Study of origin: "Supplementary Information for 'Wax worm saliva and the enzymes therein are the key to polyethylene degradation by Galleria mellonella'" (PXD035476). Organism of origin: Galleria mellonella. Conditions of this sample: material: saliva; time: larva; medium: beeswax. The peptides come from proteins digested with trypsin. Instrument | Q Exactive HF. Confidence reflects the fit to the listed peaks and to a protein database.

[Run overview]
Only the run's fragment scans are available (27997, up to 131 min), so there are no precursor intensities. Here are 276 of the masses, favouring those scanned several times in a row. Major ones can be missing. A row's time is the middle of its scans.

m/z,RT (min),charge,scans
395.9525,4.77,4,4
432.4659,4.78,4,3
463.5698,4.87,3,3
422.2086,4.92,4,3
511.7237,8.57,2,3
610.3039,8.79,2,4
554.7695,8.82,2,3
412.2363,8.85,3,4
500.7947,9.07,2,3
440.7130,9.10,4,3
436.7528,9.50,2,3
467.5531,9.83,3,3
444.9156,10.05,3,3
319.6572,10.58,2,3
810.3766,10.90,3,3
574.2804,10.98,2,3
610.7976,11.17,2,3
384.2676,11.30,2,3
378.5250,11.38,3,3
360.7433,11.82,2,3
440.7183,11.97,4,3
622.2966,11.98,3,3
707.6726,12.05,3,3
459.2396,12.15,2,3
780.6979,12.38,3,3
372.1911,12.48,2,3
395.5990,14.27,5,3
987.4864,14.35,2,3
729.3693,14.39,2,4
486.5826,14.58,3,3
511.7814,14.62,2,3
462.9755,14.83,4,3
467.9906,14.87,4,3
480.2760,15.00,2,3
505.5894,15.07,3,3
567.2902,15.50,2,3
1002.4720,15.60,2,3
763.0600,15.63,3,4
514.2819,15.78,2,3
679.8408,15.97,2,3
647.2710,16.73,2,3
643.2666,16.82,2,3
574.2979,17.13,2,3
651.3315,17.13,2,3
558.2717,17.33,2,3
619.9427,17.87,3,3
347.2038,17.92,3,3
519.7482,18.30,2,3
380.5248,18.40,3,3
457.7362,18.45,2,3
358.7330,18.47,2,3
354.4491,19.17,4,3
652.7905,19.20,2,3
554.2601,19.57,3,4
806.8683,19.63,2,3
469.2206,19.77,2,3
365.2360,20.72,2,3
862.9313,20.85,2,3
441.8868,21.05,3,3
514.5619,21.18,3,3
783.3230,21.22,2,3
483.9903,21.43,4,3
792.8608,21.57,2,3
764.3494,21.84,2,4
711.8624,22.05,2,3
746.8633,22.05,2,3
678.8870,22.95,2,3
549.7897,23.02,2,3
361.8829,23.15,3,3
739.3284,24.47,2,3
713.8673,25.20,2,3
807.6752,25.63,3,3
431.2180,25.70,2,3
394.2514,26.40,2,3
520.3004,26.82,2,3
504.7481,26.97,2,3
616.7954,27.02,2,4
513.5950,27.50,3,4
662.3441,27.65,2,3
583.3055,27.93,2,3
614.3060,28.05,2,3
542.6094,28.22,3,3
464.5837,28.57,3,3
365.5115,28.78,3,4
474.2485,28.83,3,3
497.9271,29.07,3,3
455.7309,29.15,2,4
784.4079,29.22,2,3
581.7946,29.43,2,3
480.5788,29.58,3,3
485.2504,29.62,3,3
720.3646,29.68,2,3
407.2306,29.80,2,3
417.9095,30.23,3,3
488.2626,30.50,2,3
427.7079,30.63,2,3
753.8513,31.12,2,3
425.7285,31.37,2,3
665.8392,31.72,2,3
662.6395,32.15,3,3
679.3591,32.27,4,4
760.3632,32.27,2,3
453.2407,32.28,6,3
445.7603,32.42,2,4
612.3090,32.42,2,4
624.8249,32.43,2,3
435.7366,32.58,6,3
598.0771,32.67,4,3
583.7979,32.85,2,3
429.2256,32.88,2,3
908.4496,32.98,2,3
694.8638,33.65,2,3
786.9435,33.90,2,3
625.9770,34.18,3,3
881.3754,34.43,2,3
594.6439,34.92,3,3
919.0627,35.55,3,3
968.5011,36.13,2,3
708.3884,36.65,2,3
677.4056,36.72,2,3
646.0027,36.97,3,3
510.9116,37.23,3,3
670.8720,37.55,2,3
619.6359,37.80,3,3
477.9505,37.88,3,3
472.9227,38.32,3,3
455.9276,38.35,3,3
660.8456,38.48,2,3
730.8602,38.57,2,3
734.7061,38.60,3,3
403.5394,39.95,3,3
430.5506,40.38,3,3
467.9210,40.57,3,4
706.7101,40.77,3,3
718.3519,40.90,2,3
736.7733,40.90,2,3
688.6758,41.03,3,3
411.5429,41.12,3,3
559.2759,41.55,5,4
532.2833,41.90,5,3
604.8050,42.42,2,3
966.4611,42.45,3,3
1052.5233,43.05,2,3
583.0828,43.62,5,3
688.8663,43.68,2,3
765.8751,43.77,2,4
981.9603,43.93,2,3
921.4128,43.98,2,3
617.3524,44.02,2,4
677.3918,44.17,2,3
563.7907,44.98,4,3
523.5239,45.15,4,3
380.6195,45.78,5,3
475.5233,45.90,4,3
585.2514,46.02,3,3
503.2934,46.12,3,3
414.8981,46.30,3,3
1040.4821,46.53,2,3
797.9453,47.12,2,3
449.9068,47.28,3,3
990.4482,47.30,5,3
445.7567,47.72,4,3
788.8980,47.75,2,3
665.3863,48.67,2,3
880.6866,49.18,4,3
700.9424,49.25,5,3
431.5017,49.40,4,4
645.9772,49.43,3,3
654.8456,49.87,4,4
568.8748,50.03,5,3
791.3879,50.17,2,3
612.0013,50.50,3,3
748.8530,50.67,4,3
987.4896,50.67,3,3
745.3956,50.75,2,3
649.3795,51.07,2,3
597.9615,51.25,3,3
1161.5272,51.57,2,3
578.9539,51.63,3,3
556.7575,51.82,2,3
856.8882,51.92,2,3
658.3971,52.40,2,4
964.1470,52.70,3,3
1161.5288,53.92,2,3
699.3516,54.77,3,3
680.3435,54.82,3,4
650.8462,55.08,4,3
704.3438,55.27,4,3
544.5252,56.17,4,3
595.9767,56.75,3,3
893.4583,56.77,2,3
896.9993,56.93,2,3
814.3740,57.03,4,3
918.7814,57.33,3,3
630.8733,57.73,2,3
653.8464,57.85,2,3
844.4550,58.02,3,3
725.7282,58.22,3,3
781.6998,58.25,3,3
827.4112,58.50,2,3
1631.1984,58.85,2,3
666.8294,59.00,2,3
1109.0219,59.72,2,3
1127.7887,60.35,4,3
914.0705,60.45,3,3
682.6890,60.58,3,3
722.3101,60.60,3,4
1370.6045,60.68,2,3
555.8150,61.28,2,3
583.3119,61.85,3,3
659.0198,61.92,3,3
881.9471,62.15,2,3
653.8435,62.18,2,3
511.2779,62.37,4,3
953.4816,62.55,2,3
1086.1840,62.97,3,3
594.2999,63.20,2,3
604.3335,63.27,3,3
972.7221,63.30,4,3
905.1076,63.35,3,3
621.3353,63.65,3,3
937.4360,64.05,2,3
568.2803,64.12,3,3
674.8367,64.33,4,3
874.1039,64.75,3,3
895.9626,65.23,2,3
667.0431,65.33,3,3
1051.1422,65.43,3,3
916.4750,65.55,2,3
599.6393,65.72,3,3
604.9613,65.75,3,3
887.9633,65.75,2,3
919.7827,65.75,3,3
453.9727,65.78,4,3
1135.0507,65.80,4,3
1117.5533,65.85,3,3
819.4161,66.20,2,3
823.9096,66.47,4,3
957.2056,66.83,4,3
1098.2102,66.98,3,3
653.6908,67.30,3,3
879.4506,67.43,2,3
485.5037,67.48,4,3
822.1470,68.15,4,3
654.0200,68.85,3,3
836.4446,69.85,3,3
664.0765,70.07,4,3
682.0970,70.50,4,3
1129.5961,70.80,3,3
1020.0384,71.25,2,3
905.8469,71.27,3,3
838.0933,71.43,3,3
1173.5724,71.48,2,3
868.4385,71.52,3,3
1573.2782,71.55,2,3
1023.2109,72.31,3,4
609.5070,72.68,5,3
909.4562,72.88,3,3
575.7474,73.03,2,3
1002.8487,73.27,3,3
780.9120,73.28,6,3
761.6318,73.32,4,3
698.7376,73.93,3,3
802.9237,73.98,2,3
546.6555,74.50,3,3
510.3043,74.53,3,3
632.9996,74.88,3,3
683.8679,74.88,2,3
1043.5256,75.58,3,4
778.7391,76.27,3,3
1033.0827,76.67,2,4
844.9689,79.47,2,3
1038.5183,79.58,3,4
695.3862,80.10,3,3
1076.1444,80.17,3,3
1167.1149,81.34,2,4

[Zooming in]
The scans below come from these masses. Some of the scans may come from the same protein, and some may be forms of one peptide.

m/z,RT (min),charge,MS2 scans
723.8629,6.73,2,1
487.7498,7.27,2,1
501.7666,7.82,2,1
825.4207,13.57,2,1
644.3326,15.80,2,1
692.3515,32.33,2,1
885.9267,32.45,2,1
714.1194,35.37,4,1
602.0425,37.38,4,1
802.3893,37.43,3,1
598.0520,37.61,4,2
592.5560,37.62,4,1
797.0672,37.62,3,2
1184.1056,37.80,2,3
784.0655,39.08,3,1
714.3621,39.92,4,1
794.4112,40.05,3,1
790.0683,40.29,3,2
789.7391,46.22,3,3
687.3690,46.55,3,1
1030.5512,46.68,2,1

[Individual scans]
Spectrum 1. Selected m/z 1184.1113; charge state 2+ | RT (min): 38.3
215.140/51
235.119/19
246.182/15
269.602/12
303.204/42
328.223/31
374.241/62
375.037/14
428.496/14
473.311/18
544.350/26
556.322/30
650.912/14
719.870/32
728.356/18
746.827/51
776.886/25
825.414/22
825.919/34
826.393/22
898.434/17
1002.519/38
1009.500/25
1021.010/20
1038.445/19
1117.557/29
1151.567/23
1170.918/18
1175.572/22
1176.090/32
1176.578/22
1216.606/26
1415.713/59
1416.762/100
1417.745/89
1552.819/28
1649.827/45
Proposed sequence: TIIFENPHGAAVDSNADAAVAGVK
Match confidence: 90%
Other possibilities: -
Source protein: Apolipophorin isoform X1 (LOC113521068, A0A6J1X726)
Labelled peaks:
m/z 215.140: b2
m/z 235.119: internal PH
m/z 246.182: y2
m/z 303.204: y3
m/z 328.223: b3
m/z 374.241: y4
m/z 473.311: y5
m/z 544.350: y6
m/z 776.886: y17(2+)
m/z 825.414: y18(2+)
m/z 825.919: y18(2+) iso1
m/z 1002.519: y11
m/z 1009.500: b9
m/z 1117.557: y12
m/z 1151.567: b11
m/z 1175.572: p-NH3(2+)
m/z 1216.606: y13
m/z 1415.713: y16
m/z 1649.827: y18

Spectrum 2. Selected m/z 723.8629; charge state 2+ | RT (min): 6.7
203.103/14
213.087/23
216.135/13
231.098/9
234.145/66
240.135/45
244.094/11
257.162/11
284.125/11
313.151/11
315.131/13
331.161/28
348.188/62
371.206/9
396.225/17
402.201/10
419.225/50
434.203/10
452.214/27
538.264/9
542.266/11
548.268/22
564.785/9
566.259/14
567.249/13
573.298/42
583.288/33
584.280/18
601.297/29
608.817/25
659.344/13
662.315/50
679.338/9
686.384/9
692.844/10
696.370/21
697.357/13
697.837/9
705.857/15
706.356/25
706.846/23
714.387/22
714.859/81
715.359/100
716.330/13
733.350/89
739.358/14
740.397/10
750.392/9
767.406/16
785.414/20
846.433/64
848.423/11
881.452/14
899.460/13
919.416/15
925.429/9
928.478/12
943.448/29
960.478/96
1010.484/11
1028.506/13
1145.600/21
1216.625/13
Proposed sequence: ETAK[+57.0215]NLANEANSK
Match confidence: 90%
Other possibilities: -
Source protein: Apolipophorin isoform X1 (LOC113521068, A0A6J1X726)
Labelled peaks:
m/z 203.103: a2
m/z 213.087: b2-H2O
m/z 216.135: y2-H2O
m/z 231.098: b2
m/z 234.145: y2
m/z 244.094: internal NE
m/z 257.162: internal AK[+57.0215]
m/z 284.125: b3-H2O
m/z 315.131: internal ANE
m/z 331.161: y3-NH3
m/z 348.188: y3
m/z 371.206: internal AK[+57.0215]N
m/z 402.201: y4-NH3
m/z 419.225: y4
m/z 548.268: y5
m/z 564.785: y10-NH3(2+)
m/z 573.298: y10(2+)
m/z 583.288: b5-H2O
m/z 601.297: b5
m/z 608.817: y11(2+)
m/z 659.344: y12(2+)
m/z 662.315: y6
m/z 686.384: a6
m/z 696.370: b6-H2O
m/z 697.357: b6-NH3
m/z 714.387: b6
m/z 714.859: p-H2O(2+)
m/z 715.359: p-NH3(2+)
m/z 716.330: y7-NH3
m/z 733.350: y7
m/z 767.406: b7-H2O
m/z 785.414: b7
m/z 846.433: y8
m/z 881.452: b8-H2O
m/z 899.460: b8
m/z 943.448: y9-NH3
m/z 960.478: y9
m/z 1010.484: b9-H2O
m/z 1028.506: b9
m/z 1145.600: y10
m/z 1216.625: y11

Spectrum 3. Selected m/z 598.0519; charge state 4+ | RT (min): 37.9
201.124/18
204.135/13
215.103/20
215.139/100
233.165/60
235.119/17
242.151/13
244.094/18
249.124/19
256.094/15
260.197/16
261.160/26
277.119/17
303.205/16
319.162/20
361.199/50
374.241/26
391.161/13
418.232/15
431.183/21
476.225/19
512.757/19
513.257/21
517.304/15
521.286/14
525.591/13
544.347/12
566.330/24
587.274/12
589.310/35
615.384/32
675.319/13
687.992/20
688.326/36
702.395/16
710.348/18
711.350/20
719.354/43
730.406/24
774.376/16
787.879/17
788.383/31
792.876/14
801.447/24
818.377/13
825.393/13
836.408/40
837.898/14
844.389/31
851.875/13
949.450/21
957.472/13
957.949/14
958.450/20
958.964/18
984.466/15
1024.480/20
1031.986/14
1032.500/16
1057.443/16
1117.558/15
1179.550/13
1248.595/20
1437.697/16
Relative to scan 1, the neutral mass is about 21.97 Da heavier. Shared peaks include that scan's b2, y3, y4 and y6. Shifted by that mass, divided by the ion's charge: scan 1's y16 to 1437.697, y17(2+) to 787.879, y18(2+) to 836.408.
Proposed sequence: TIIFENPHGAAVDSNADAAVAGVK with a sodium ion in place of a proton (+21.982 Da); the site is not settled
Match confidence: 90%
Other possibilities: -
Source protein: Apolipophorin isoform X1 (LOC113521068, A0A6J1X726)
Labelled peaks:
m/z 215.139: b2
m/z 242.151: internal AAV
m/z 303.205: y3
m/z 374.241: y4
m/z 391.161: internal FEN
m/z 525.591: y17(3+)
m/z 544.347: y6
m/z 615.384: y7
m/z 687.992: y21(3+)
m/z 688.326: y21(3+) iso1
m/z 710.348: y16-H2O(2+)
m/z 719.354: y16(2+)
m/z 730.406: y8
m/z 787.879: y17(2+)
m/z 788.383: y17(2+) iso1
m/z 801.447: y9
m/z 836.408: y18(2+)
m/z 957.949: y20(2+)
m/z 958.450: y20(2+) iso1
m/z 1437.697: y16

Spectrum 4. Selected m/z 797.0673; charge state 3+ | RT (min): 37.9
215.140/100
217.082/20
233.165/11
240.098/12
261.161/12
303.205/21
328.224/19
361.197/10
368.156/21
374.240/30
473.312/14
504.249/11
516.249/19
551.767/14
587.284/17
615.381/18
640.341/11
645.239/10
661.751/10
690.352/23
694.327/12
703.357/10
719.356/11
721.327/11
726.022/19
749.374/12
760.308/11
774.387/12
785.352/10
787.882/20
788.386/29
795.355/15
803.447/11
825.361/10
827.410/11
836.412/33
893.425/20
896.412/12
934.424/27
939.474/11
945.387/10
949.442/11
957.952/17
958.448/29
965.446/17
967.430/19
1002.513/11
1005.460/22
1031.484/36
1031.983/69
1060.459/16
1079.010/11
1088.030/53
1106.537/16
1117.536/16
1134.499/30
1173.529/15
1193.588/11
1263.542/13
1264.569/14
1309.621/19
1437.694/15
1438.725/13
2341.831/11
Same neutral mass and time as scan 3, whose y3, y4, y7, y16, y16(2+), y17(2+), y18(2+) and y20(2+) recur. So this is probably the same peptide, though this scan can't settle it alone.
Proposed sequence: unassigned

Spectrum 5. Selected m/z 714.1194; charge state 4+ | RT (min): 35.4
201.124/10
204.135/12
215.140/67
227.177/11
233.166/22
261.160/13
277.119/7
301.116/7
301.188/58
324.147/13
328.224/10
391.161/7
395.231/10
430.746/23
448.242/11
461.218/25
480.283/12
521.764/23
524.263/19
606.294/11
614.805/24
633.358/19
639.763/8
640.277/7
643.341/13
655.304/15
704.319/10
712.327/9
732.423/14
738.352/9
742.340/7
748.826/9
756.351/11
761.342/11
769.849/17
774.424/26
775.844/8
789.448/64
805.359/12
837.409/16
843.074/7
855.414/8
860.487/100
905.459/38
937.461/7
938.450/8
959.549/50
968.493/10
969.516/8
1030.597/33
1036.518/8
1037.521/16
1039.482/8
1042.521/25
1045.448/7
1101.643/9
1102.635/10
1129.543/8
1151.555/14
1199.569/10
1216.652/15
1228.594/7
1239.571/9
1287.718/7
Proposed sequence: TIIFENPHGAAVDSNADAAVAGVK[+57.0215]ETAK
Match confidence: 40%
Other possibilities: -
Source protein: Apolipophorin isoform X1 (LOC113521068, A0A6J1X726), if the peptide is right
Labelled peaks:
m/z 201.124: y2-NH3
m/z 215.140: b2
m/z 227.177: internal II
m/z 233.166: internal IF-CO
m/z 261.160: internal IF
m/z 277.119: internal FE
m/z 301.116: internal NAD
m/z 301.188: y3-H2O
m/z 328.224: b3
m/z 391.161: internal FEN
m/z 395.231: y7(2+)
m/z 430.746: y8(2+)
m/z 448.242: y4
m/z 480.283: y9(2+)
m/z 633.358: y5
m/z 732.423: y6
m/z 789.448: y7
m/z 860.487: y8
m/z 959.549: y9
m/z 1030.597: y10
m/z 1101.643: y11
m/z 1216.652: y12

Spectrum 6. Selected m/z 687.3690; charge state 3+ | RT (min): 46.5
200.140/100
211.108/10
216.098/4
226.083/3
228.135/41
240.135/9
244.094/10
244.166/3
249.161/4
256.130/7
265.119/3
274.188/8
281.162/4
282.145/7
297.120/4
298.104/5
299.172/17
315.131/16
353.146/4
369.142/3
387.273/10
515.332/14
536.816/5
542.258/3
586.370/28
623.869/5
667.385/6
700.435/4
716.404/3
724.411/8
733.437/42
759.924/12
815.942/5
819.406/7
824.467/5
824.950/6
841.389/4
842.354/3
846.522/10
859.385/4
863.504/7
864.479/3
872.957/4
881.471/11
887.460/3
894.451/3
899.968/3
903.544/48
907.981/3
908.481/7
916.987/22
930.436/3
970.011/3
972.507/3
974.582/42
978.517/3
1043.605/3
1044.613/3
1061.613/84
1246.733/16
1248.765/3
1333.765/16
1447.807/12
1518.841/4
Proposed sequence: NLANEANSK[+57.0215]SAGLFAQLVR
Match confidence: 90%
Other possibilities: -
Source protein: Apolipophorin isoform X1 (LOC113521068, A0A6J1X726)
Labelled peaks:
m/z 200.140: a2
m/z 211.108: b2-NH3
m/z 216.098: internal SAG
m/z 226.083: internal NE-H2O
m/z 228.135: b2
m/z 244.094: internal NE
m/z 274.188: y2
m/z 281.162: b3-H2O
m/z 282.145: b3-NH3
m/z 297.120: internal ANE-H2O
m/z 299.172: b3
m/z 315.131: internal ANE
m/z 387.273: y3
m/z 515.332: y4
m/z 542.258: b5
m/z 586.370: y5
m/z 623.869: y11(2+)
m/z 667.385: y12(2+)
m/z 716.404: y6-NH3
m/z 724.411: y13(2+)
m/z 733.437: y6
m/z 759.924: y14(2+)
m/z 846.522: y7
m/z 872.957: y16-NH3(2+)
m/z 881.471: y16(2+)
m/z 903.544: y8
m/z 907.981: y17-H2O(2+)
m/z 908.481: y17-NH3(2+)
m/z 916.987: y17(2+)
m/z 974.582: y9
m/z 1043.605: y10-H2O
m/z 1044.613: y10-H2O iso1
m/z 1061.613: y10
m/z 1246.733: y11
m/z 1333.765: y12
m/z 1447.807: y13
m/z 1518.841: y14

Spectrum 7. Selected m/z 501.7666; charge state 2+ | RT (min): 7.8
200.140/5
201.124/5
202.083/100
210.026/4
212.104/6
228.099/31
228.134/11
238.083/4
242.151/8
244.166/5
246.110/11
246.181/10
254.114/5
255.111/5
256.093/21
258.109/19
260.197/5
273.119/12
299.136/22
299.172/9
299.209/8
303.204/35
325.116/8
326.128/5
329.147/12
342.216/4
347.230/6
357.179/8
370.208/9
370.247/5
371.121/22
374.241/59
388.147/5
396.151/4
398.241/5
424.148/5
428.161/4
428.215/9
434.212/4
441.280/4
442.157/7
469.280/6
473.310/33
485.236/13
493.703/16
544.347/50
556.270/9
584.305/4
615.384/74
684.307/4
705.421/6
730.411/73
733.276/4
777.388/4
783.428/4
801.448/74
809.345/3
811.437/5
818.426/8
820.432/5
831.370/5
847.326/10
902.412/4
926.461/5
Compared with scan 1, this peptide measures about 1364.69 Da lighter. The peaks in common include scan 1's y2, y3, y4, y5 and y6.
Proposed sequence: SNADAAVAGVK
Match confidence: 99%
Other possibilities: -
Source protein: Apolipophorin isoform X1 (LOC113521068, A0A6J1X726)
Labelled peaks:
m/z 202.083: b2
m/z 228.134: internal VAG
m/z 242.151: internal AAV
m/z 246.181: y2
m/z 255.111: b3-H2O
m/z 256.093: b3-NH3
m/z 258.109: internal ADA
m/z 273.119: b3
m/z 299.172: internal AVAG
m/z 303.204: y3
m/z 329.147: internal ADAA
m/z 357.179: internal DAAV
m/z 371.121: b4-NH3
m/z 374.241: y4
m/z 388.147: b4
m/z 442.157: b5-NH3
m/z 473.310: y5
m/z 544.347: y6
m/z 615.384: y7
m/z 730.411: y8
m/z 801.448: y9

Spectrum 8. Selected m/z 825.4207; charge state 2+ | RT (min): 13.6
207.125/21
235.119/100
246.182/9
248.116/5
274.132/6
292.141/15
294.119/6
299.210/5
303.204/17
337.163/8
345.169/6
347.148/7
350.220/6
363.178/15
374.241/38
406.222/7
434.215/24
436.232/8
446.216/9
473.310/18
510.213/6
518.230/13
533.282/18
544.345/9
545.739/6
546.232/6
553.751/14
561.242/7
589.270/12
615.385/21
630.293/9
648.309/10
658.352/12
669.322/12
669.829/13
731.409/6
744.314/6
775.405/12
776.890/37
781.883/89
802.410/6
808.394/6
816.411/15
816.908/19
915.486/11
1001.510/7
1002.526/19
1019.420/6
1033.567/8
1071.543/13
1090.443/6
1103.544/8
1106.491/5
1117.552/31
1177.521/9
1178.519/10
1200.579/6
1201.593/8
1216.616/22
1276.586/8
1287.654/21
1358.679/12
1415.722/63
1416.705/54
Compared with scan 7, the neutral mass is about 647.31 Da heavier. The peaks in common include that scan's y2, y3, y4, y5, y6 and y7.
Proposed sequence: PHGAAVDSNADAAVAGVK
Match confidence: 99%
Other possibilities: -
Source protein: Apolipophorin isoform X1 (LOC113521068, A0A6J1X726)
Labelled peaks:
m/z 207.125: a2
m/z 235.119: b2
m/z 246.182: y2
m/z 274.132: b3-H2O
m/z 292.141: b3
m/z 303.204: y3
m/z 337.163: internal HGAA
m/z 345.169: b4-H2O
m/z 363.178: b4
m/z 374.241: y4
m/z 406.222: a5
m/z 434.215: b5
m/z 473.310: y5
m/z 518.230: b11(2+)
m/z 533.282: b6
m/z 544.345: y6
m/z 553.751: b12(2+)
m/z 589.270: b13(2+)
m/z 615.385: y7
m/z 630.293: b7-H2O
m/z 648.309: b7
m/z 776.890: y17(2+)
m/z 816.411: p-H2O(2+)
m/z 816.908: p-NH3(2+)
m/z 915.486: y10
m/z 1002.526: y11
m/z 1106.491: b12
m/z 1117.552: y12
m/z 1177.521: b13
m/z 1178.519: b13 iso1
m/z 1216.616: y13
m/z 1276.586: b14
m/z 1287.654: y14
m/z 1358.679: y15
m/z 1415.722: y16

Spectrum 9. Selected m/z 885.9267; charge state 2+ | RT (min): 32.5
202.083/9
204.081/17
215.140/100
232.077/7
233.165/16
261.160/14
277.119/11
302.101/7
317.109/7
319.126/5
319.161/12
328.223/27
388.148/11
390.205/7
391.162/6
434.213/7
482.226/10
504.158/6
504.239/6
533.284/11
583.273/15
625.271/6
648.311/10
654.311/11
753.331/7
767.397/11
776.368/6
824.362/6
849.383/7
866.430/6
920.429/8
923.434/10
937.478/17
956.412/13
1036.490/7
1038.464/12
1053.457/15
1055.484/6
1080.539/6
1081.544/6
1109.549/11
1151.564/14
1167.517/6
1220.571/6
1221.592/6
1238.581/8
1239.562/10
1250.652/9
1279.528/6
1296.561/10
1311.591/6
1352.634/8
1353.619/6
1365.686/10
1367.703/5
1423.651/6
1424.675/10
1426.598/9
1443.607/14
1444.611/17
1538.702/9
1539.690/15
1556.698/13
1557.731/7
Compared with scan 1, the neutral mass is about 596.37 Da lighter. The peaks in common include that scan's b2, b3 and b11. Shifted by that mass: that scan's y18 to 1053.457 (y11 here).
Proposed sequence: TIIFENPHGAAVDSNAD
Match confidence: 90%
Other possibilities: -
Source protein: Apolipophorin isoform X1 (LOC113521068, A0A6J1X726)
Labelled peaks:
m/z 202.083: internal SN
m/z 215.140: b2
m/z 233.165: internal IF-CO
m/z 261.160: internal IF
m/z 277.119: internal FE
m/z 302.101: y3-NH3
m/z 317.109: internal DSN
m/z 319.126: y3
m/z 328.223: b3
m/z 388.148: y4-H2O
m/z 390.205: internal IFE
m/z 391.162: internal FEN
m/z 434.213: internal PHGAA
m/z 504.158: y5-NH3
m/z 533.284: internal PHGAAV
m/z 956.412: y10
m/z 1053.457: y11
m/z 1080.539: b10
m/z 1081.544: b10 iso1
m/z 1151.564: b11
m/z 1167.517: y12
m/z 1250.652: b12
m/z 1279.528: y13-NH3
m/z 1296.561: y13
m/z 1365.686: b13
m/z 1426.598: y14-NH3
m/z 1443.607: y14
m/z 1444.611: y14 iso1
m/z 1538.702: y15-H2O
m/z 1539.690: y15-NH3
m/z 1556.698: y15

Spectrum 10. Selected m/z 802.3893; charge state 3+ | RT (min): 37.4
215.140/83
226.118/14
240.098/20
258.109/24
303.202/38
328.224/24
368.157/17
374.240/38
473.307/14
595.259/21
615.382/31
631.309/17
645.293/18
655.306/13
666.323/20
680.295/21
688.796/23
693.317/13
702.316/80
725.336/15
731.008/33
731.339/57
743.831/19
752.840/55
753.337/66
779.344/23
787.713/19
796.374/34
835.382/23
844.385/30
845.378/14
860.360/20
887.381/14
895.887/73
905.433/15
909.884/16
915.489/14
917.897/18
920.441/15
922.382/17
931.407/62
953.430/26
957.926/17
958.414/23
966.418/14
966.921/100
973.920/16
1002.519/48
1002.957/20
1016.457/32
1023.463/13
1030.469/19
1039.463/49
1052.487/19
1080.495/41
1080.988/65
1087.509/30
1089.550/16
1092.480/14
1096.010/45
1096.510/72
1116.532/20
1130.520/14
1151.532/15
Proposed sequence: TIIFENPHGAAVDSNADAAVAGVK plus a calcium ion in place of two protons (+37.947 Da), site not determined
Match confidence: 40%
Other possibilities: -
Source protein: Apolipophorin isoform X1 (LOC113521068, A0A6J1X726), if the peptide is right
Labelled peaks:
m/z 215.140: b2
m/z 258.109: internal ADA
m/z 303.202: y3
m/z 328.224: b3
m/z 374.240: y4
m/z 473.307: y5
m/z 615.382: y7
m/z 693.317: b13-H2O(2+)
m/z 702.316: b13(2+)
m/z 731.008: y22(3+)
m/z 731.339: y22(3+) iso1
m/z 796.374: p-H2O(3+)
m/z 835.382: y18-H2O(2+)
m/z 844.385: y18(2+)
m/z 887.381: b17-NH3(2+)
m/z 895.887: b17(2+)
m/z 915.489: y10
m/z 931.407: b18(2+)
m/z 957.926: b19-H2O(2+)
m/z 958.414: b19-NH3(2+)
m/z 966.921: b19(2+)
m/z 1002.519: y11
m/z 1016.457: b20(2+)
m/z 1030.469: y21-H2O(2+)
m/z 1039.463: y21(2+)
m/z 1080.495: b22(2+)
m/z 1080.988: b22(2+) iso1
m/z 1087.509: y22-NH3(2+)
m/z 1096.010: y22(2+)
m/z 1096.510: y22(2+) iso1

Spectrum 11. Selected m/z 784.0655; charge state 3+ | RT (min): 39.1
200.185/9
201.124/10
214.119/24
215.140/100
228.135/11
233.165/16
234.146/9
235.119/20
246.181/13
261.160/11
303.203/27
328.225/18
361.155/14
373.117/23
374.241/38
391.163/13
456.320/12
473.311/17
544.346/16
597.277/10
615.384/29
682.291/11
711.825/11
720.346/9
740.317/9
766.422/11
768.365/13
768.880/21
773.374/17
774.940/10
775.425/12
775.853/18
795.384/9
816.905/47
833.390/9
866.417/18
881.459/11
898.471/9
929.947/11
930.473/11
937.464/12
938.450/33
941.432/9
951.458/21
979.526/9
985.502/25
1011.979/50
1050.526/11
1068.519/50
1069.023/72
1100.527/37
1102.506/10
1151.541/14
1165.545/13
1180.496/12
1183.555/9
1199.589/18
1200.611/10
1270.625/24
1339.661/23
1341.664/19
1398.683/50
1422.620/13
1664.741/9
Compared with scan 1, this peptide measures about 17.03 Da lighter. Shared peaks include that scan's b2, b3, y2, y3, y4, y5 and y6. Moved by the same mass, divided by the ion's charge: that scan's y11 to 985.502, y12 to 1100.527, y13 to 1199.589, y16 to 1398.683, y17(2+) to 768.365.
Proposed sequence: TIIFENPHGAAVDSN[-17.0265]ADAAVAGVK
Match confidence: 70%
Other possibilities: -
Source protein: Apolipophorin isoform X1 (LOC113521068, A0A6J1X726), if the peptide is right
Labelled peaks:
m/z 215.140: b2
m/z 228.135: internal VAG
m/z 233.165: internal IF-CO
m/z 235.119: internal PH
m/z 246.181: y2
m/z 261.160: internal IF
m/z 303.203: y3
m/z 328.225: b3
m/z 374.241: y4
m/z 391.163: internal FEN
m/z 473.311: y5
m/z 544.346: y6
m/z 615.384: y7
m/z 768.365: y17(2+)
m/z 816.905: y18(2+)
m/z 898.471: y10
m/z 929.947: y20-NH3(2+)
m/z 938.450: y20(2+)
m/z 985.502: y11
m/z 1011.979: y21(2+)
m/z 1068.519: y22(2+)
m/z 1069.023: y22(2+) iso1
m/z 1100.527: y12
m/z 1199.589: y13
m/z 1270.625: y14
m/z 1341.664: y15
m/z 1398.683: y16

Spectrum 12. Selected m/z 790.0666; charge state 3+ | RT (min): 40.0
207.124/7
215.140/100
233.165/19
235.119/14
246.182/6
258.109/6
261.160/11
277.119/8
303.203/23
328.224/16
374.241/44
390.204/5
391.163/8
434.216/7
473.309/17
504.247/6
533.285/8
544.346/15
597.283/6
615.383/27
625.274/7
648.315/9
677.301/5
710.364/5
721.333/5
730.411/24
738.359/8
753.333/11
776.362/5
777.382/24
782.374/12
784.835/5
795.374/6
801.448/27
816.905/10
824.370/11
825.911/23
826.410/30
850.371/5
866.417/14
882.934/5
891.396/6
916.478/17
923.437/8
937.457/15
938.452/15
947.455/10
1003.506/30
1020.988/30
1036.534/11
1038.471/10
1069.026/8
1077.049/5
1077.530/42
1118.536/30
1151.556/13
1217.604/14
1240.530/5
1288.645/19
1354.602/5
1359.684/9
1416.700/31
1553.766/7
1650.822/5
Compared with scan 1, this peptide measures about 0.97 Da heavier. Recurring here: scan 1's b2, b3, y2, y3, y4, y5 and y6. Moved by the same mass, divided by the ion's charge: scan 1's y11 to 1003.506, y12 to 1118.536, y16 to 1416.700, y17(2+) to 777.382, y18 to 1650.822.
Proposed sequence: TIIFENPHGAAVDSN[+0.9840]ADAAVAGVK
Match confidence: 99%
Other possibilities: -
Source protein: Apolipophorin isoform X1 (LOC113521068, A0A6J1X726)
Labelled peaks:
m/z 207.124: internal PH-CO
m/z 215.140: b2
m/z 233.165: internal IF-CO
m/z 235.119: internal PH
m/z 246.182: y2
m/z 258.109: internal ADA
m/z 261.160: internal IF
m/z 277.119: internal FE
m/z 303.203: y3
m/z 328.224: b3
m/z 374.241: y4
m/z 390.204: internal IFE
m/z 391.163: internal FEN
m/z 434.216: internal PHGAA
m/z 473.309: y5
m/z 504.247: internal IFEN
m/z 533.285: internal PHGAAV
m/z 544.346: y6
m/z 615.383: y7
m/z 730.411: y8
m/z 777.382: y17(2+)
m/z 801.448: y9
m/z 816.905: y18-H2O(2+)
m/z 825.911: y18(2+)
m/z 826.410: y18(2+) iso1
m/z 882.934: y19(2+)
m/z 916.478: y10
m/z 938.452: y20-H2O(2+)
m/z 947.455: y20(2+)
m/z 1003.506: y11
m/z 1020.988: y21(2+)
m/z 1069.026: y22-NH3(2+)
m/z 1077.530: y22(2+)
m/z 1118.536: y12
m/z 1217.604: y13
m/z 1288.645: y14
m/z 1359.684: y15
m/z 1416.700: y16
m/z 1553.766: y17
m/z 1650.822: y18

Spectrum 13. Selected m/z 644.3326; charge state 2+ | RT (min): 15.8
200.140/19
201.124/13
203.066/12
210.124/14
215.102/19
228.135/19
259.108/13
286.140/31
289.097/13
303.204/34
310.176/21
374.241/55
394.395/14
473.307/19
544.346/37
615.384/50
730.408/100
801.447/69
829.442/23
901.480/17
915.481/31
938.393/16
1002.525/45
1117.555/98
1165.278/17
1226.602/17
Relative to scan 7, this peptide measures about 285.13 Da heavier. Recurring here: scan 7's y3, y4, y5, y6, y7, y8 and y9.
Proposed sequence: AVDSNADAAVAGVK
Match confidence: 99%
Other possibilities: -
Source protein: Apolipophorin isoform X1 (LOC113521068, A0A6J1X726)
Labelled peaks:
m/z 203.066: internal DS
m/z 215.102: internal VD
m/z 228.135: internal VAG
m/z 286.140: b3
m/z 303.204: y3
m/z 374.241: y4
m/z 473.307: y5
m/z 544.346: y6
m/z 615.384: y7
m/z 730.408: y8
m/z 801.447: y9
m/z 915.481: y10
m/z 1002.525: y11
m/z 1117.555: y12

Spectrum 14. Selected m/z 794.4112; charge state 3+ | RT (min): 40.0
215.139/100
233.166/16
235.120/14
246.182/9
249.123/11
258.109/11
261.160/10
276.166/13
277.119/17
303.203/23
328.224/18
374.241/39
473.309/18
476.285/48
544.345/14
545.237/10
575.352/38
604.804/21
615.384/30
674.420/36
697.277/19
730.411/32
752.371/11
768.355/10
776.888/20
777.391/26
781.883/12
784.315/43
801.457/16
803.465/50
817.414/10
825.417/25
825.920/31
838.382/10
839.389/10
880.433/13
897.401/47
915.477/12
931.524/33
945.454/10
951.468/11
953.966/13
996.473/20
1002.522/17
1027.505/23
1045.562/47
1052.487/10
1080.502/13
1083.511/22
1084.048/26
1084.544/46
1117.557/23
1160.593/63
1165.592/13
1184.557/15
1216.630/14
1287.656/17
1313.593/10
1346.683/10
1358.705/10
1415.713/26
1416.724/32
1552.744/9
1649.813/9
Relative to scan 1, this peptide measures about 14.00 Da heavier. The peaks in common include scan 1's y6, y11, y12, y13, y16, y17(2+), y18 and y18(2+). Shifted by that mass: that scan's b11 to 1165.592.
Proposed sequence: TIIFE[+14.0157]NPHGAAVDSNADAAVAGVK
Match confidence: 90%
Other possibilities: -
Source protein: Apolipophorin isoform X1 (LOC113521068, A0A6J1X726)
Labelled peaks:
m/z 215.139: b2
m/z 233.166: internal IF-CO
m/z 235.120: internal PH
m/z 246.182: y2
m/z 258.109: internal E[+14.0157]N
m/z 261.160: internal IF
m/z 303.203: y3
m/z 328.224: b3
m/z 374.241: y4
m/z 473.309: y5
m/z 544.345: y6
m/z 615.384: y7
m/z 730.411: y8
m/z 776.888: y17(2+)
m/z 777.391: y17(2+) iso1
m/z 781.883: b15-H2O(2+)
m/z 801.457: y9
m/z 817.414: b16-H2O(2+)
m/z 825.417: y18(2+)
m/z 825.920: y18(2+) iso1
m/z 945.454: y20-NH3(2+)
m/z 953.966: y20(2+)
m/z 1002.522: y11
m/z 1027.505: y21(2+)
m/z 1084.048: y22(2+)
m/z 1084.544: y22(2+) iso1
m/z 1117.557: y12
m/z 1165.592: b11
m/z 1216.630: y13
m/z 1287.656: y14
m/z 1358.705: y15
m/z 1415.713: y16
m/z 1416.724: y16 iso1
m/z 1649.813: y18

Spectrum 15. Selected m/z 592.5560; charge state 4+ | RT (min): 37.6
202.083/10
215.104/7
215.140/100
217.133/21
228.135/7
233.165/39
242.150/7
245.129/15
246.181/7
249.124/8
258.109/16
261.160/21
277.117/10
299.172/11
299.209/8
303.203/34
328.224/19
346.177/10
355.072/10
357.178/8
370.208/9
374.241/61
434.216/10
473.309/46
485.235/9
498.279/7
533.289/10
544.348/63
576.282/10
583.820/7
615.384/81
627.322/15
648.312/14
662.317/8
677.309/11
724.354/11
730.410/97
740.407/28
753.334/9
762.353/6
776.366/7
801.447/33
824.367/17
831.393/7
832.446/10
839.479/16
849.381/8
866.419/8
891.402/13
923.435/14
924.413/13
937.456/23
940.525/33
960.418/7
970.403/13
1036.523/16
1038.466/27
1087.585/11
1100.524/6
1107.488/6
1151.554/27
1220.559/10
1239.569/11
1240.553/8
Same neutral mass as scan 1, in a different charge state. The peaks in common include scan 1's b2, b3, y2, y3, y4, y5 and y6.
Proposed sequence: TIIFENPHGAAVDSNADAAVAGVK
Match confidence: 90%
Other possibilities: -
Source protein: Apolipophorin isoform X1 (LOC113521068, A0A6J1X726)
Labelled peaks:
m/z 202.083: internal SN
m/z 215.104: internal VD
m/z 215.140: b2
m/z 228.135: internal VAG
m/z 233.165: internal IF-CO
m/z 242.150: internal AAV
m/z 246.181: y2
m/z 249.124: internal FE-CO
m/z 258.109: internal ADA
m/z 261.160: internal IF
m/z 277.117: internal FE
m/z 299.172: internal GAAV
m/z 303.203: y3
m/z 328.224: b3
m/z 357.178: internal AAVD
m/z 374.241: y4
m/z 434.216: internal PHGAA
m/z 473.309: y5
m/z 544.348: y6
m/z 615.384: y7
m/z 730.410: y8
m/z 801.447: y9
m/z 1100.524: y12-NH3

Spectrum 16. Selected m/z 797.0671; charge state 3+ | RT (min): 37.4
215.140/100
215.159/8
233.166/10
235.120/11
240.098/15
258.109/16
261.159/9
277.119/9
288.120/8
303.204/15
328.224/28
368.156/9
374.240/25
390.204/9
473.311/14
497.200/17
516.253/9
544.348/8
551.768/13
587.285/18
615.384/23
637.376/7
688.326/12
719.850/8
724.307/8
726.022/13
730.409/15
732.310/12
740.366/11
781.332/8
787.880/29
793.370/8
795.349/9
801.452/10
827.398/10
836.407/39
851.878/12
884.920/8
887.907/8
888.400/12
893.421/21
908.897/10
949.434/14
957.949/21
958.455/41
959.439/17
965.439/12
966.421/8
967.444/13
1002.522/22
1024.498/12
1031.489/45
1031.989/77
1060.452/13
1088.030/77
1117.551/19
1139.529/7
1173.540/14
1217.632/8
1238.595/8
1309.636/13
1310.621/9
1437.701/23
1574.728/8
Same neutral mass as scan 3, in a different charge state. Recurring here: scan 3's y6, y7, y8, y9, y16, y17(2+), y18(2+) and y20(2+).
Proposed sequence: TIIFENPHGAAVDSNADAAVAGVK with a sodium ion in place of a proton (+21.982 Da); the site is not settled
Match confidence: 90%
Other possibilities: -
Source protein: Apolipophorin isoform X1 (LOC113521068, A0A6J1X726)
Labelled peaks:
m/z 215.140: b2
m/z 233.166: internal IF-CO
m/z 235.120: internal PH
m/z 258.109: internal ADA
m/z 261.159: internal IF
m/z 277.119: internal FE
m/z 303.204: y3
m/z 328.224: b3
m/z 374.240: y4
m/z 390.204: internal IFE
m/z 473.311: y5
m/z 544.348: y6
m/z 615.384: y7
m/z 730.409: y8
m/z 787.880: y17(2+)
m/z 801.452: y9
m/z 827.398: y18-H2O(2+)
m/z 836.407: y18(2+)
m/z 884.920: y19-NH3(2+)
m/z 887.907: b17(2+)
m/z 893.421: y19(2+)
m/z 949.434: y20-NH3(2+)
m/z 957.949: y20(2+)
m/z 958.455: y20(2+) iso1
m/z 1002.522: y11
m/z 1031.489: y21(2+)
m/z 1031.989: y21(2+) iso1
m/z 1088.030: y22(2+)
m/z 1139.529: y12
m/z 1238.595: y13
m/z 1309.636: y14
m/z 1437.701: y16

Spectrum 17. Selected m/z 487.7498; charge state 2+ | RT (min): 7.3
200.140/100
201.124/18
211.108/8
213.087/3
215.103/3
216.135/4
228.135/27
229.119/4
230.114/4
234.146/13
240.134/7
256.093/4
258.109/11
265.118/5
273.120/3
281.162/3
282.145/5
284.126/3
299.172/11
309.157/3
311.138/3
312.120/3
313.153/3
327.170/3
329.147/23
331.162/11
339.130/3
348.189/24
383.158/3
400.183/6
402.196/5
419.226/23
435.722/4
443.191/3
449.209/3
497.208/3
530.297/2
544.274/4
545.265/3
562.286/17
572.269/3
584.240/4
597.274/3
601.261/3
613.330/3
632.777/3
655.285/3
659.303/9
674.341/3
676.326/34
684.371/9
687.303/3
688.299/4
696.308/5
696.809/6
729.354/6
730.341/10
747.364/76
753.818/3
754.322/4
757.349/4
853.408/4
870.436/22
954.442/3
Against scan 2, the neutral mass is about 472.23 Da lighter. The peaks in common include scan 2's y2, y3 and y4.
Proposed sequence: NLANE[+14.0157]ANSK
Match confidence: 90%
Other possibilities: -
Source protein: Apolipophorin isoform X1 (LOC113521068, A0A6J1X726)
Labelled peaks:
m/z 200.140: a2
m/z 211.108: b2-NH3
m/z 215.103: internal E[+14.0157]A
m/z 216.135: y2-H2O
m/z 228.135: b2
m/z 230.114: internal NE[+14.0157]-CO
m/z 234.146: y2
m/z 258.109: internal NE[+14.0157]
m/z 273.120: internal ANS
m/z 281.162: b3-H2O
m/z 282.145: b3-NH3
m/z 299.172: b3
m/z 311.138: internal ANE[+14.0157]-H2O
m/z 329.147: internal ANE[+14.0157]
m/z 331.162: y3-NH3
m/z 348.189: y3
m/z 400.183: internal ANE[+14.0157]A
m/z 402.196: y4-NH3
m/z 419.226: y4
m/z 443.191: internal NE[+14.0157]AN
m/z 544.274: y5-H2O
m/z 545.265: y5-NH3
m/z 562.286: y5
m/z 659.303: y6-NH3
m/z 676.326: y6
m/z 729.354: y7-H2O
m/z 730.341: y7-NH3
m/z 747.364: y7

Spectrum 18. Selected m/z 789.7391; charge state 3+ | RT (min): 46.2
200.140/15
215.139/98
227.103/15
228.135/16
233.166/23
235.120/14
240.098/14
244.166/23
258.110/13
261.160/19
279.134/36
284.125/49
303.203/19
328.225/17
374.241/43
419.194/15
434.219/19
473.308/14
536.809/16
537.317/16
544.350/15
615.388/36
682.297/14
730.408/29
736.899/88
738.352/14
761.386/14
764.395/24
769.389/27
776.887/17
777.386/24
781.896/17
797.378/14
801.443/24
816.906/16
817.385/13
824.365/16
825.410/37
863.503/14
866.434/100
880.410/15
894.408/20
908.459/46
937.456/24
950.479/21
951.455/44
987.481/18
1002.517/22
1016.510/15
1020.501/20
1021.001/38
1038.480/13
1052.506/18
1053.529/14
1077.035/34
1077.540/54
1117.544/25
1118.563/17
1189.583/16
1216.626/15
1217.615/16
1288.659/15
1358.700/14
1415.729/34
Same neutral mass as scan 15, at another charge, but 9 min later. The peaks in common include that scan's b3, y3, y4, y5, y6, y7, y8 and y9.
Proposed sequence: TIIFENPHGAAVDSNADAAVAGVK
Match confidence: 99%
Other possibilities: -
Source protein: Apolipophorin isoform X1 (LOC113521068, A0A6J1X726)
Labelled peaks:
m/z 215.139: b2
m/z 228.135: internal VAG
m/z 258.110: internal ADA
m/z 303.203: y3
m/z 328.225: b3
m/z 374.241: y4
m/z 434.219: internal PHGAA
m/z 473.308: y5
m/z 544.350: y6
m/z 615.388: y7
m/z 730.408: y8
m/z 776.887: y17(2+)
m/z 777.386: y17(2+) iso1
m/z 801.443: y9
m/z 816.906: y18-NH3(2+)
m/z 825.410: y18(2+)
m/z 1002.517: y11
m/z 1020.501: y21(2+)
m/z 1021.001: y21(2+) iso1
m/z 1052.506: b22-H2O(2+)
m/z 1077.035: y22(2+)
m/z 1077.540: y22(2+) iso1
m/z 1117.544: y12
m/z 1216.626: y13
m/z 1358.700: y15
m/z 1415.729: y16

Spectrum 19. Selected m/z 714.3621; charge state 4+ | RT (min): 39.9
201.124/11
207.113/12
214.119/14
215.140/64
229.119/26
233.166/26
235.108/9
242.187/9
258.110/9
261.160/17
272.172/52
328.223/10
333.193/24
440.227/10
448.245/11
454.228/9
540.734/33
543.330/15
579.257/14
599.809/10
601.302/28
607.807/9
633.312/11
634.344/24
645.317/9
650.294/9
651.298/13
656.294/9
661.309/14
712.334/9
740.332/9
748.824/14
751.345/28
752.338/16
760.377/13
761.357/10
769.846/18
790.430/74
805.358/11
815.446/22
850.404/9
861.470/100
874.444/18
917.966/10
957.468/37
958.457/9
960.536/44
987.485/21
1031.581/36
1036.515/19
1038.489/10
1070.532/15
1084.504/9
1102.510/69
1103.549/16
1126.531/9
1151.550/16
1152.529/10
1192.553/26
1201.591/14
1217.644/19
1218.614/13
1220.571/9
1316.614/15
Proposed sequence: TIIFENPHGAAVDSNADAAVAGVK[+58.0055]ETAK
Match confidence: 40%
Other possibilities: -
Source protein: Apolipophorin isoform X1 (LOC113521068, A0A6J1X726), if the peptide is right
Labelled peaks:
m/z 201.124: y2-NH3
m/z 215.140: b2
m/z 258.110: internal ADA
m/z 328.223: b3
m/z 448.245: y4
m/z 634.344: y5
m/z 790.430: y7
m/z 861.470: y8
m/z 960.536: y9
m/z 1031.581: y10
m/z 1217.644: y12

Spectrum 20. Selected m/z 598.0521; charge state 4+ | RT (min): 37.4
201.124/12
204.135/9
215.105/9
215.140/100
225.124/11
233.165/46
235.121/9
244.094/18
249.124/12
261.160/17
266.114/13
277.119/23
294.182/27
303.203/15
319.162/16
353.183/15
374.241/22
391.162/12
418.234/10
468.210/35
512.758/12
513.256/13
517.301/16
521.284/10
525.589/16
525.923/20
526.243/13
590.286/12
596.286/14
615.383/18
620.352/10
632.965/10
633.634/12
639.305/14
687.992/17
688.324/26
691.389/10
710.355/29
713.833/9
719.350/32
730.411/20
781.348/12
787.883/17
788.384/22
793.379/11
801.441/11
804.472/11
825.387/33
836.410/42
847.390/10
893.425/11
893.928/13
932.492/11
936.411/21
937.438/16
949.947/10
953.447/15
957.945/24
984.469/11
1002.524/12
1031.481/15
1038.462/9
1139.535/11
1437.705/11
The same neutral mass as scan 16, in a different charge state and at about the same time. Recurring here: that scan's y11, y12, y16, y17(2+), y18(2+), y19(2+), y20(2+) and y21(2+).
Proposed sequence: TIIFENPHGAAVDSNADAAVAGVK plus a sodium ion in place of a proton (+21.982 Da), site not determined
Match confidence: 90%
Other possibilities: -
Source protein: Apolipophorin isoform X1 (LOC113521068, A0A6J1X726)
Labelled peaks:
m/z 215.140: b2
m/z 303.203: y3
m/z 374.241: y4
m/z 391.162: internal FEN
m/z 525.589: y17(3+)
m/z 525.923: y17(3+) iso1
m/z 615.383: y7
m/z 687.992: y21(3+)
m/z 688.324: y21(3+) iso1
m/z 710.355: y16-H2O(2+)
m/z 719.350: y16(2+)
m/z 730.411: y8
m/z 787.883: y17(2+)
m/z 788.384: y17(2+) iso1
m/z 801.441: y9
m/z 836.410: y18(2+)
m/z 893.425: y19(2+)
m/z 893.928: y19(2+) iso1
m/z 949.947: b19-H2O(2+)
m/z 957.945: y20(2+)
m/z 1002.524: y11
m/z 1031.481: y21(2+)
m/z 1139.535: y12
m/z 1437.705: y16

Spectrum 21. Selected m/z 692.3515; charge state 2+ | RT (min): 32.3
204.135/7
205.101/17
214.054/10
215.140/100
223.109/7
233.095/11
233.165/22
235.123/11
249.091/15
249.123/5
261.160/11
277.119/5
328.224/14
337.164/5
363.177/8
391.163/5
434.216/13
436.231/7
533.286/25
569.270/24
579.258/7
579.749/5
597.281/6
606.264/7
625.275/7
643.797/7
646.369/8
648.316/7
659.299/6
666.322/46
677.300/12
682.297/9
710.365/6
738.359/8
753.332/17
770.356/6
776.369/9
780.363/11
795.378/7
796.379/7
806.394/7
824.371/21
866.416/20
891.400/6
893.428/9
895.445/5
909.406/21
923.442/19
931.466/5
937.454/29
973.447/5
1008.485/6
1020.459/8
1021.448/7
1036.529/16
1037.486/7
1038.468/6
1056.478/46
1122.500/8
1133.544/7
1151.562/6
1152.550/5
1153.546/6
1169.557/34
Against scan 9, this peptide measures about 387.15 Da lighter. Recurring here: that scan's b2 and b3. Moved by the same mass: that scan's y10 to 569.270 (y6 here), y11 to 666.322 (y7 here), y12 to 780.363 (y8 here), y13 to 909.406 (y9 here), y14 to 1056.478 (y10 here).
Proposed sequence: TIIFENPHGAAVD
Match confidence: 99%
Other possibilities: -
Source protein: Apolipophorin isoform X1 (LOC113521068, A0A6J1X726)
Labelled peaks:
m/z 215.140: b2
m/z 328.224: b3
m/z 337.164: internal HGAA
m/z 363.177: internal PHGA
m/z 391.163: internal FEN
m/z 434.216: internal PHGAA
m/z 533.286: internal PHGAAV
m/z 569.270: y6
m/z 648.316: y7-H2O
m/z 666.322: y7
m/z 780.363: y8
m/z 891.400: y9-H2O
m/z 909.406: y9
m/z 1038.468: y10-H2O
m/z 1056.478: y10
m/z 1169.557: y11

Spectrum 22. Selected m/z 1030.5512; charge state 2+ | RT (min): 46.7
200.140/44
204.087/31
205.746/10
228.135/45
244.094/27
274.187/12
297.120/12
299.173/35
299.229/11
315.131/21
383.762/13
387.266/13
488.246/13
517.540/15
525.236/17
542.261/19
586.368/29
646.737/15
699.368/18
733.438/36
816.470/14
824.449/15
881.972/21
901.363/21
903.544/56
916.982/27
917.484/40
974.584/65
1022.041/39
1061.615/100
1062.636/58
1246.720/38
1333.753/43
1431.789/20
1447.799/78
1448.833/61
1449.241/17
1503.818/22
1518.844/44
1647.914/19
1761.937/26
Same neutral mass as scan 6, in a different charge state and at about the same time. Shared peaks include that scan's y8, y9, y10, y11, y12, y13, y14 and y17(2+).
Proposed sequence: NLANEANSK[+57.0215]SAGLFAQLVR
Match confidence: 90%
Other possibilities: -
Source protein: Apolipophorin isoform X1 (LOC113521068, A0A6J1X726)
Labelled peaks:
m/z 200.140: a2
m/z 228.135: b2
m/z 244.094: internal NE
m/z 274.187: y2
m/z 297.120: internal ANE-H2O
m/z 299.173: b3
m/z 315.131: internal ANE
m/z 387.266: y3
m/z 525.236: b5-NH3
m/z 542.261: b5
m/z 586.368: y5
m/z 733.438: y6
m/z 824.449: y15(2+)
m/z 903.544: y8
m/z 916.982: y17(2+)
m/z 917.484: y17(2+) iso1
m/z 974.584: y9
m/z 1022.041: p-NH3(2+)
m/z 1061.615: y10
m/z 1246.720: y11
m/z 1333.753: y12
m/z 1447.799: y13
m/z 1518.844: y14
m/z 1761.937: y16

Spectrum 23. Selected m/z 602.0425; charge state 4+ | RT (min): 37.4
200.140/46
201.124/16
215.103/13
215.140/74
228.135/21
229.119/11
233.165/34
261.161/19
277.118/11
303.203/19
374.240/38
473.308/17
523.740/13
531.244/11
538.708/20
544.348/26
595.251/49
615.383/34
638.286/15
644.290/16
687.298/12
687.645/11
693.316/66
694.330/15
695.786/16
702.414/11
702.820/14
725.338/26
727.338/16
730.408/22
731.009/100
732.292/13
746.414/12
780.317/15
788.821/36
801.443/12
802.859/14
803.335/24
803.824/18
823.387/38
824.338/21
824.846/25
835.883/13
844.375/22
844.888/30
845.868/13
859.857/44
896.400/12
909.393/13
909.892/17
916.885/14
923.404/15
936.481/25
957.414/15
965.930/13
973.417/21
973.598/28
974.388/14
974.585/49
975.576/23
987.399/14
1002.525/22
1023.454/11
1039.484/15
Against scan 1, the neutral mass is about 37.93 Da heavier. The peaks in common include scan 1's b2, y3, y4, y5, y6 and y11.
Proposed sequence: TIIFENPHGAAVDSNADAAVAGVK with a calcium ion in place of two protons (+37.947 Da) (unlocalised)
Match confidence: 90%
Other possibilities: -
Source protein: Apolipophorin isoform X1 (LOC113521068, A0A6J1X726)
Labelled peaks:
m/z 215.140: b2
m/z 228.135: internal VAG
m/z 303.203: y3
m/z 374.240: y4
m/z 473.308: y5
m/z 544.348: y6
m/z 615.383: y7
m/z 644.290: y20(3+)
m/z 693.316: y21(3+)
m/z 727.338: y16(2+)
m/z 730.408: y8
m/z 731.009: y22(3+)
m/z 801.443: y9
m/z 802.859: b15(2+)
m/z 835.883: y18-NH3(2+)
m/z 957.414: y20-NH3(2+)
m/z 965.930: y20(2+)
m/z 1002.525: y11
m/z 1039.484: y21(2+)

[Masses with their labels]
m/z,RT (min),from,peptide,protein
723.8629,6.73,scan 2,ETAK[+57.0215]NLANEANSK,Apolipophorin isoform X1 (A0A6J1X726)
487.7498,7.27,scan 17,NLANE[+14.0157]ANSK,Apolipophorin isoform X1 (A0A6J1X726)
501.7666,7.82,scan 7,SNADAAVAGVK,Apolipophorin isoform X1 (A0A6J1X726)
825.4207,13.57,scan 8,PHGAAVDSNADAAVAGVK,Apolipophorin isoform X1 (A0A6J1X726)
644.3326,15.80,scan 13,AVDSNADAAVAGVK,Apolipophorin isoform X1 (A0A6J1X726)
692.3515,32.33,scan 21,TIIFENPHGAAVD,Apolipophorin isoform X1 (A0A6J1X726)
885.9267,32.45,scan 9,TIIFENPHGAAVDSNAD,Apolipophorin isoform X1 (A0A6J1X726)
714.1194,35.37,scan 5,TIIFENPHGAAVDSNADAAVAGVK[+57.0215]ETAK (only a guess),"Apolipophorin isoform X1 (A0A6J1X726), if the peptide is right"
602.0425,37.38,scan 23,"TIIFENPHGAAVDSNADAAVAGVK and a calcium ion in place of two protons (+37.947 Da), position not fixed by the fragments",Apolipophorin isoform X1 (A0A6J1X726)
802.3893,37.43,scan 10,TIIFENPHGAAVDSNADAAVAGVK + a calcium ion in place of two protons (+37.947 Da) (site open) (only a guess),"Apolipophorin isoform X1 (A0A6J1X726), if the peptide is right"
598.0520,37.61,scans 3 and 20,TIIFENPHGAAVDSNADAAVAGVK with a sodium ion in place of a proton (+21.982 Da); the site is not settled,Apolipophorin isoform X1 (A0A6J1X726)
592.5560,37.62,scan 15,TIIFENPHGAAVDSNADAAVAGVK,Apolipophorin isoform X1 (A0A6J1X726)
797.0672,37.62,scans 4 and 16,"TIIFENPHGAAVDSNADAAVAGVK and a sodium ion in place of a proton (+21.982 Da), position not fixed by the fragments",Apolipophorin isoform X1 (A0A6J1X726)
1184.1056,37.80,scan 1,TIIFENPHGAAVDSNADAAVAGVK,Apolipophorin isoform X1 (A0A6J1X726)
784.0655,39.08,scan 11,TIIFENPHGAAVDSN[-17.0265]ADAAVAGVK (uncertain),"Apolipophorin isoform X1 (A0A6J1X726), if the peptide is right"
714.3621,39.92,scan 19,TIIFENPHGAAVDSNADAAVAGVK[+58.0055]ETAK (only a guess),"Apolipophorin isoform X1 (A0A6J1X726), if the peptide is right"
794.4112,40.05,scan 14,TIIFE[+14.0157]NPHGAAVDSNADAAVAGVK,Apolipophorin isoform X1 (A0A6J1X726)
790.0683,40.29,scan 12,TIIFENPHGAAVDSN[+0.9840]ADAAVAGVK,Apolipophorin isoform X1 (A0A6J1X726)
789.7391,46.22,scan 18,TIIFENPHGAAVDSNADAAVAGVK,Apolipophorin isoform X1 (A0A6J1X726)
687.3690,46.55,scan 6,NLANEANSK[+57.0215]SAGLFAQLVR,Apolipophorin isoform X1 (A0A6J1X726)
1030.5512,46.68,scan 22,NLANEANSK[+57.0215]SAGLFAQLVR,Apolipophorin isoform X1 (A0A6J1X726)

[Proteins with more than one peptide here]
- Scans 1, 2, 3, 6, 7, 8, 9, 12, 13, 14, 15, 16, 17, 18, 20, 21, 22 and 23: 9 peptides of Apolipophorin isoform X1 (LOC113521068, A0A6J1X726). These scans cover residues 278-324 of its 3305 residues. Scans 5, 10, 11 and 19 may belong here too.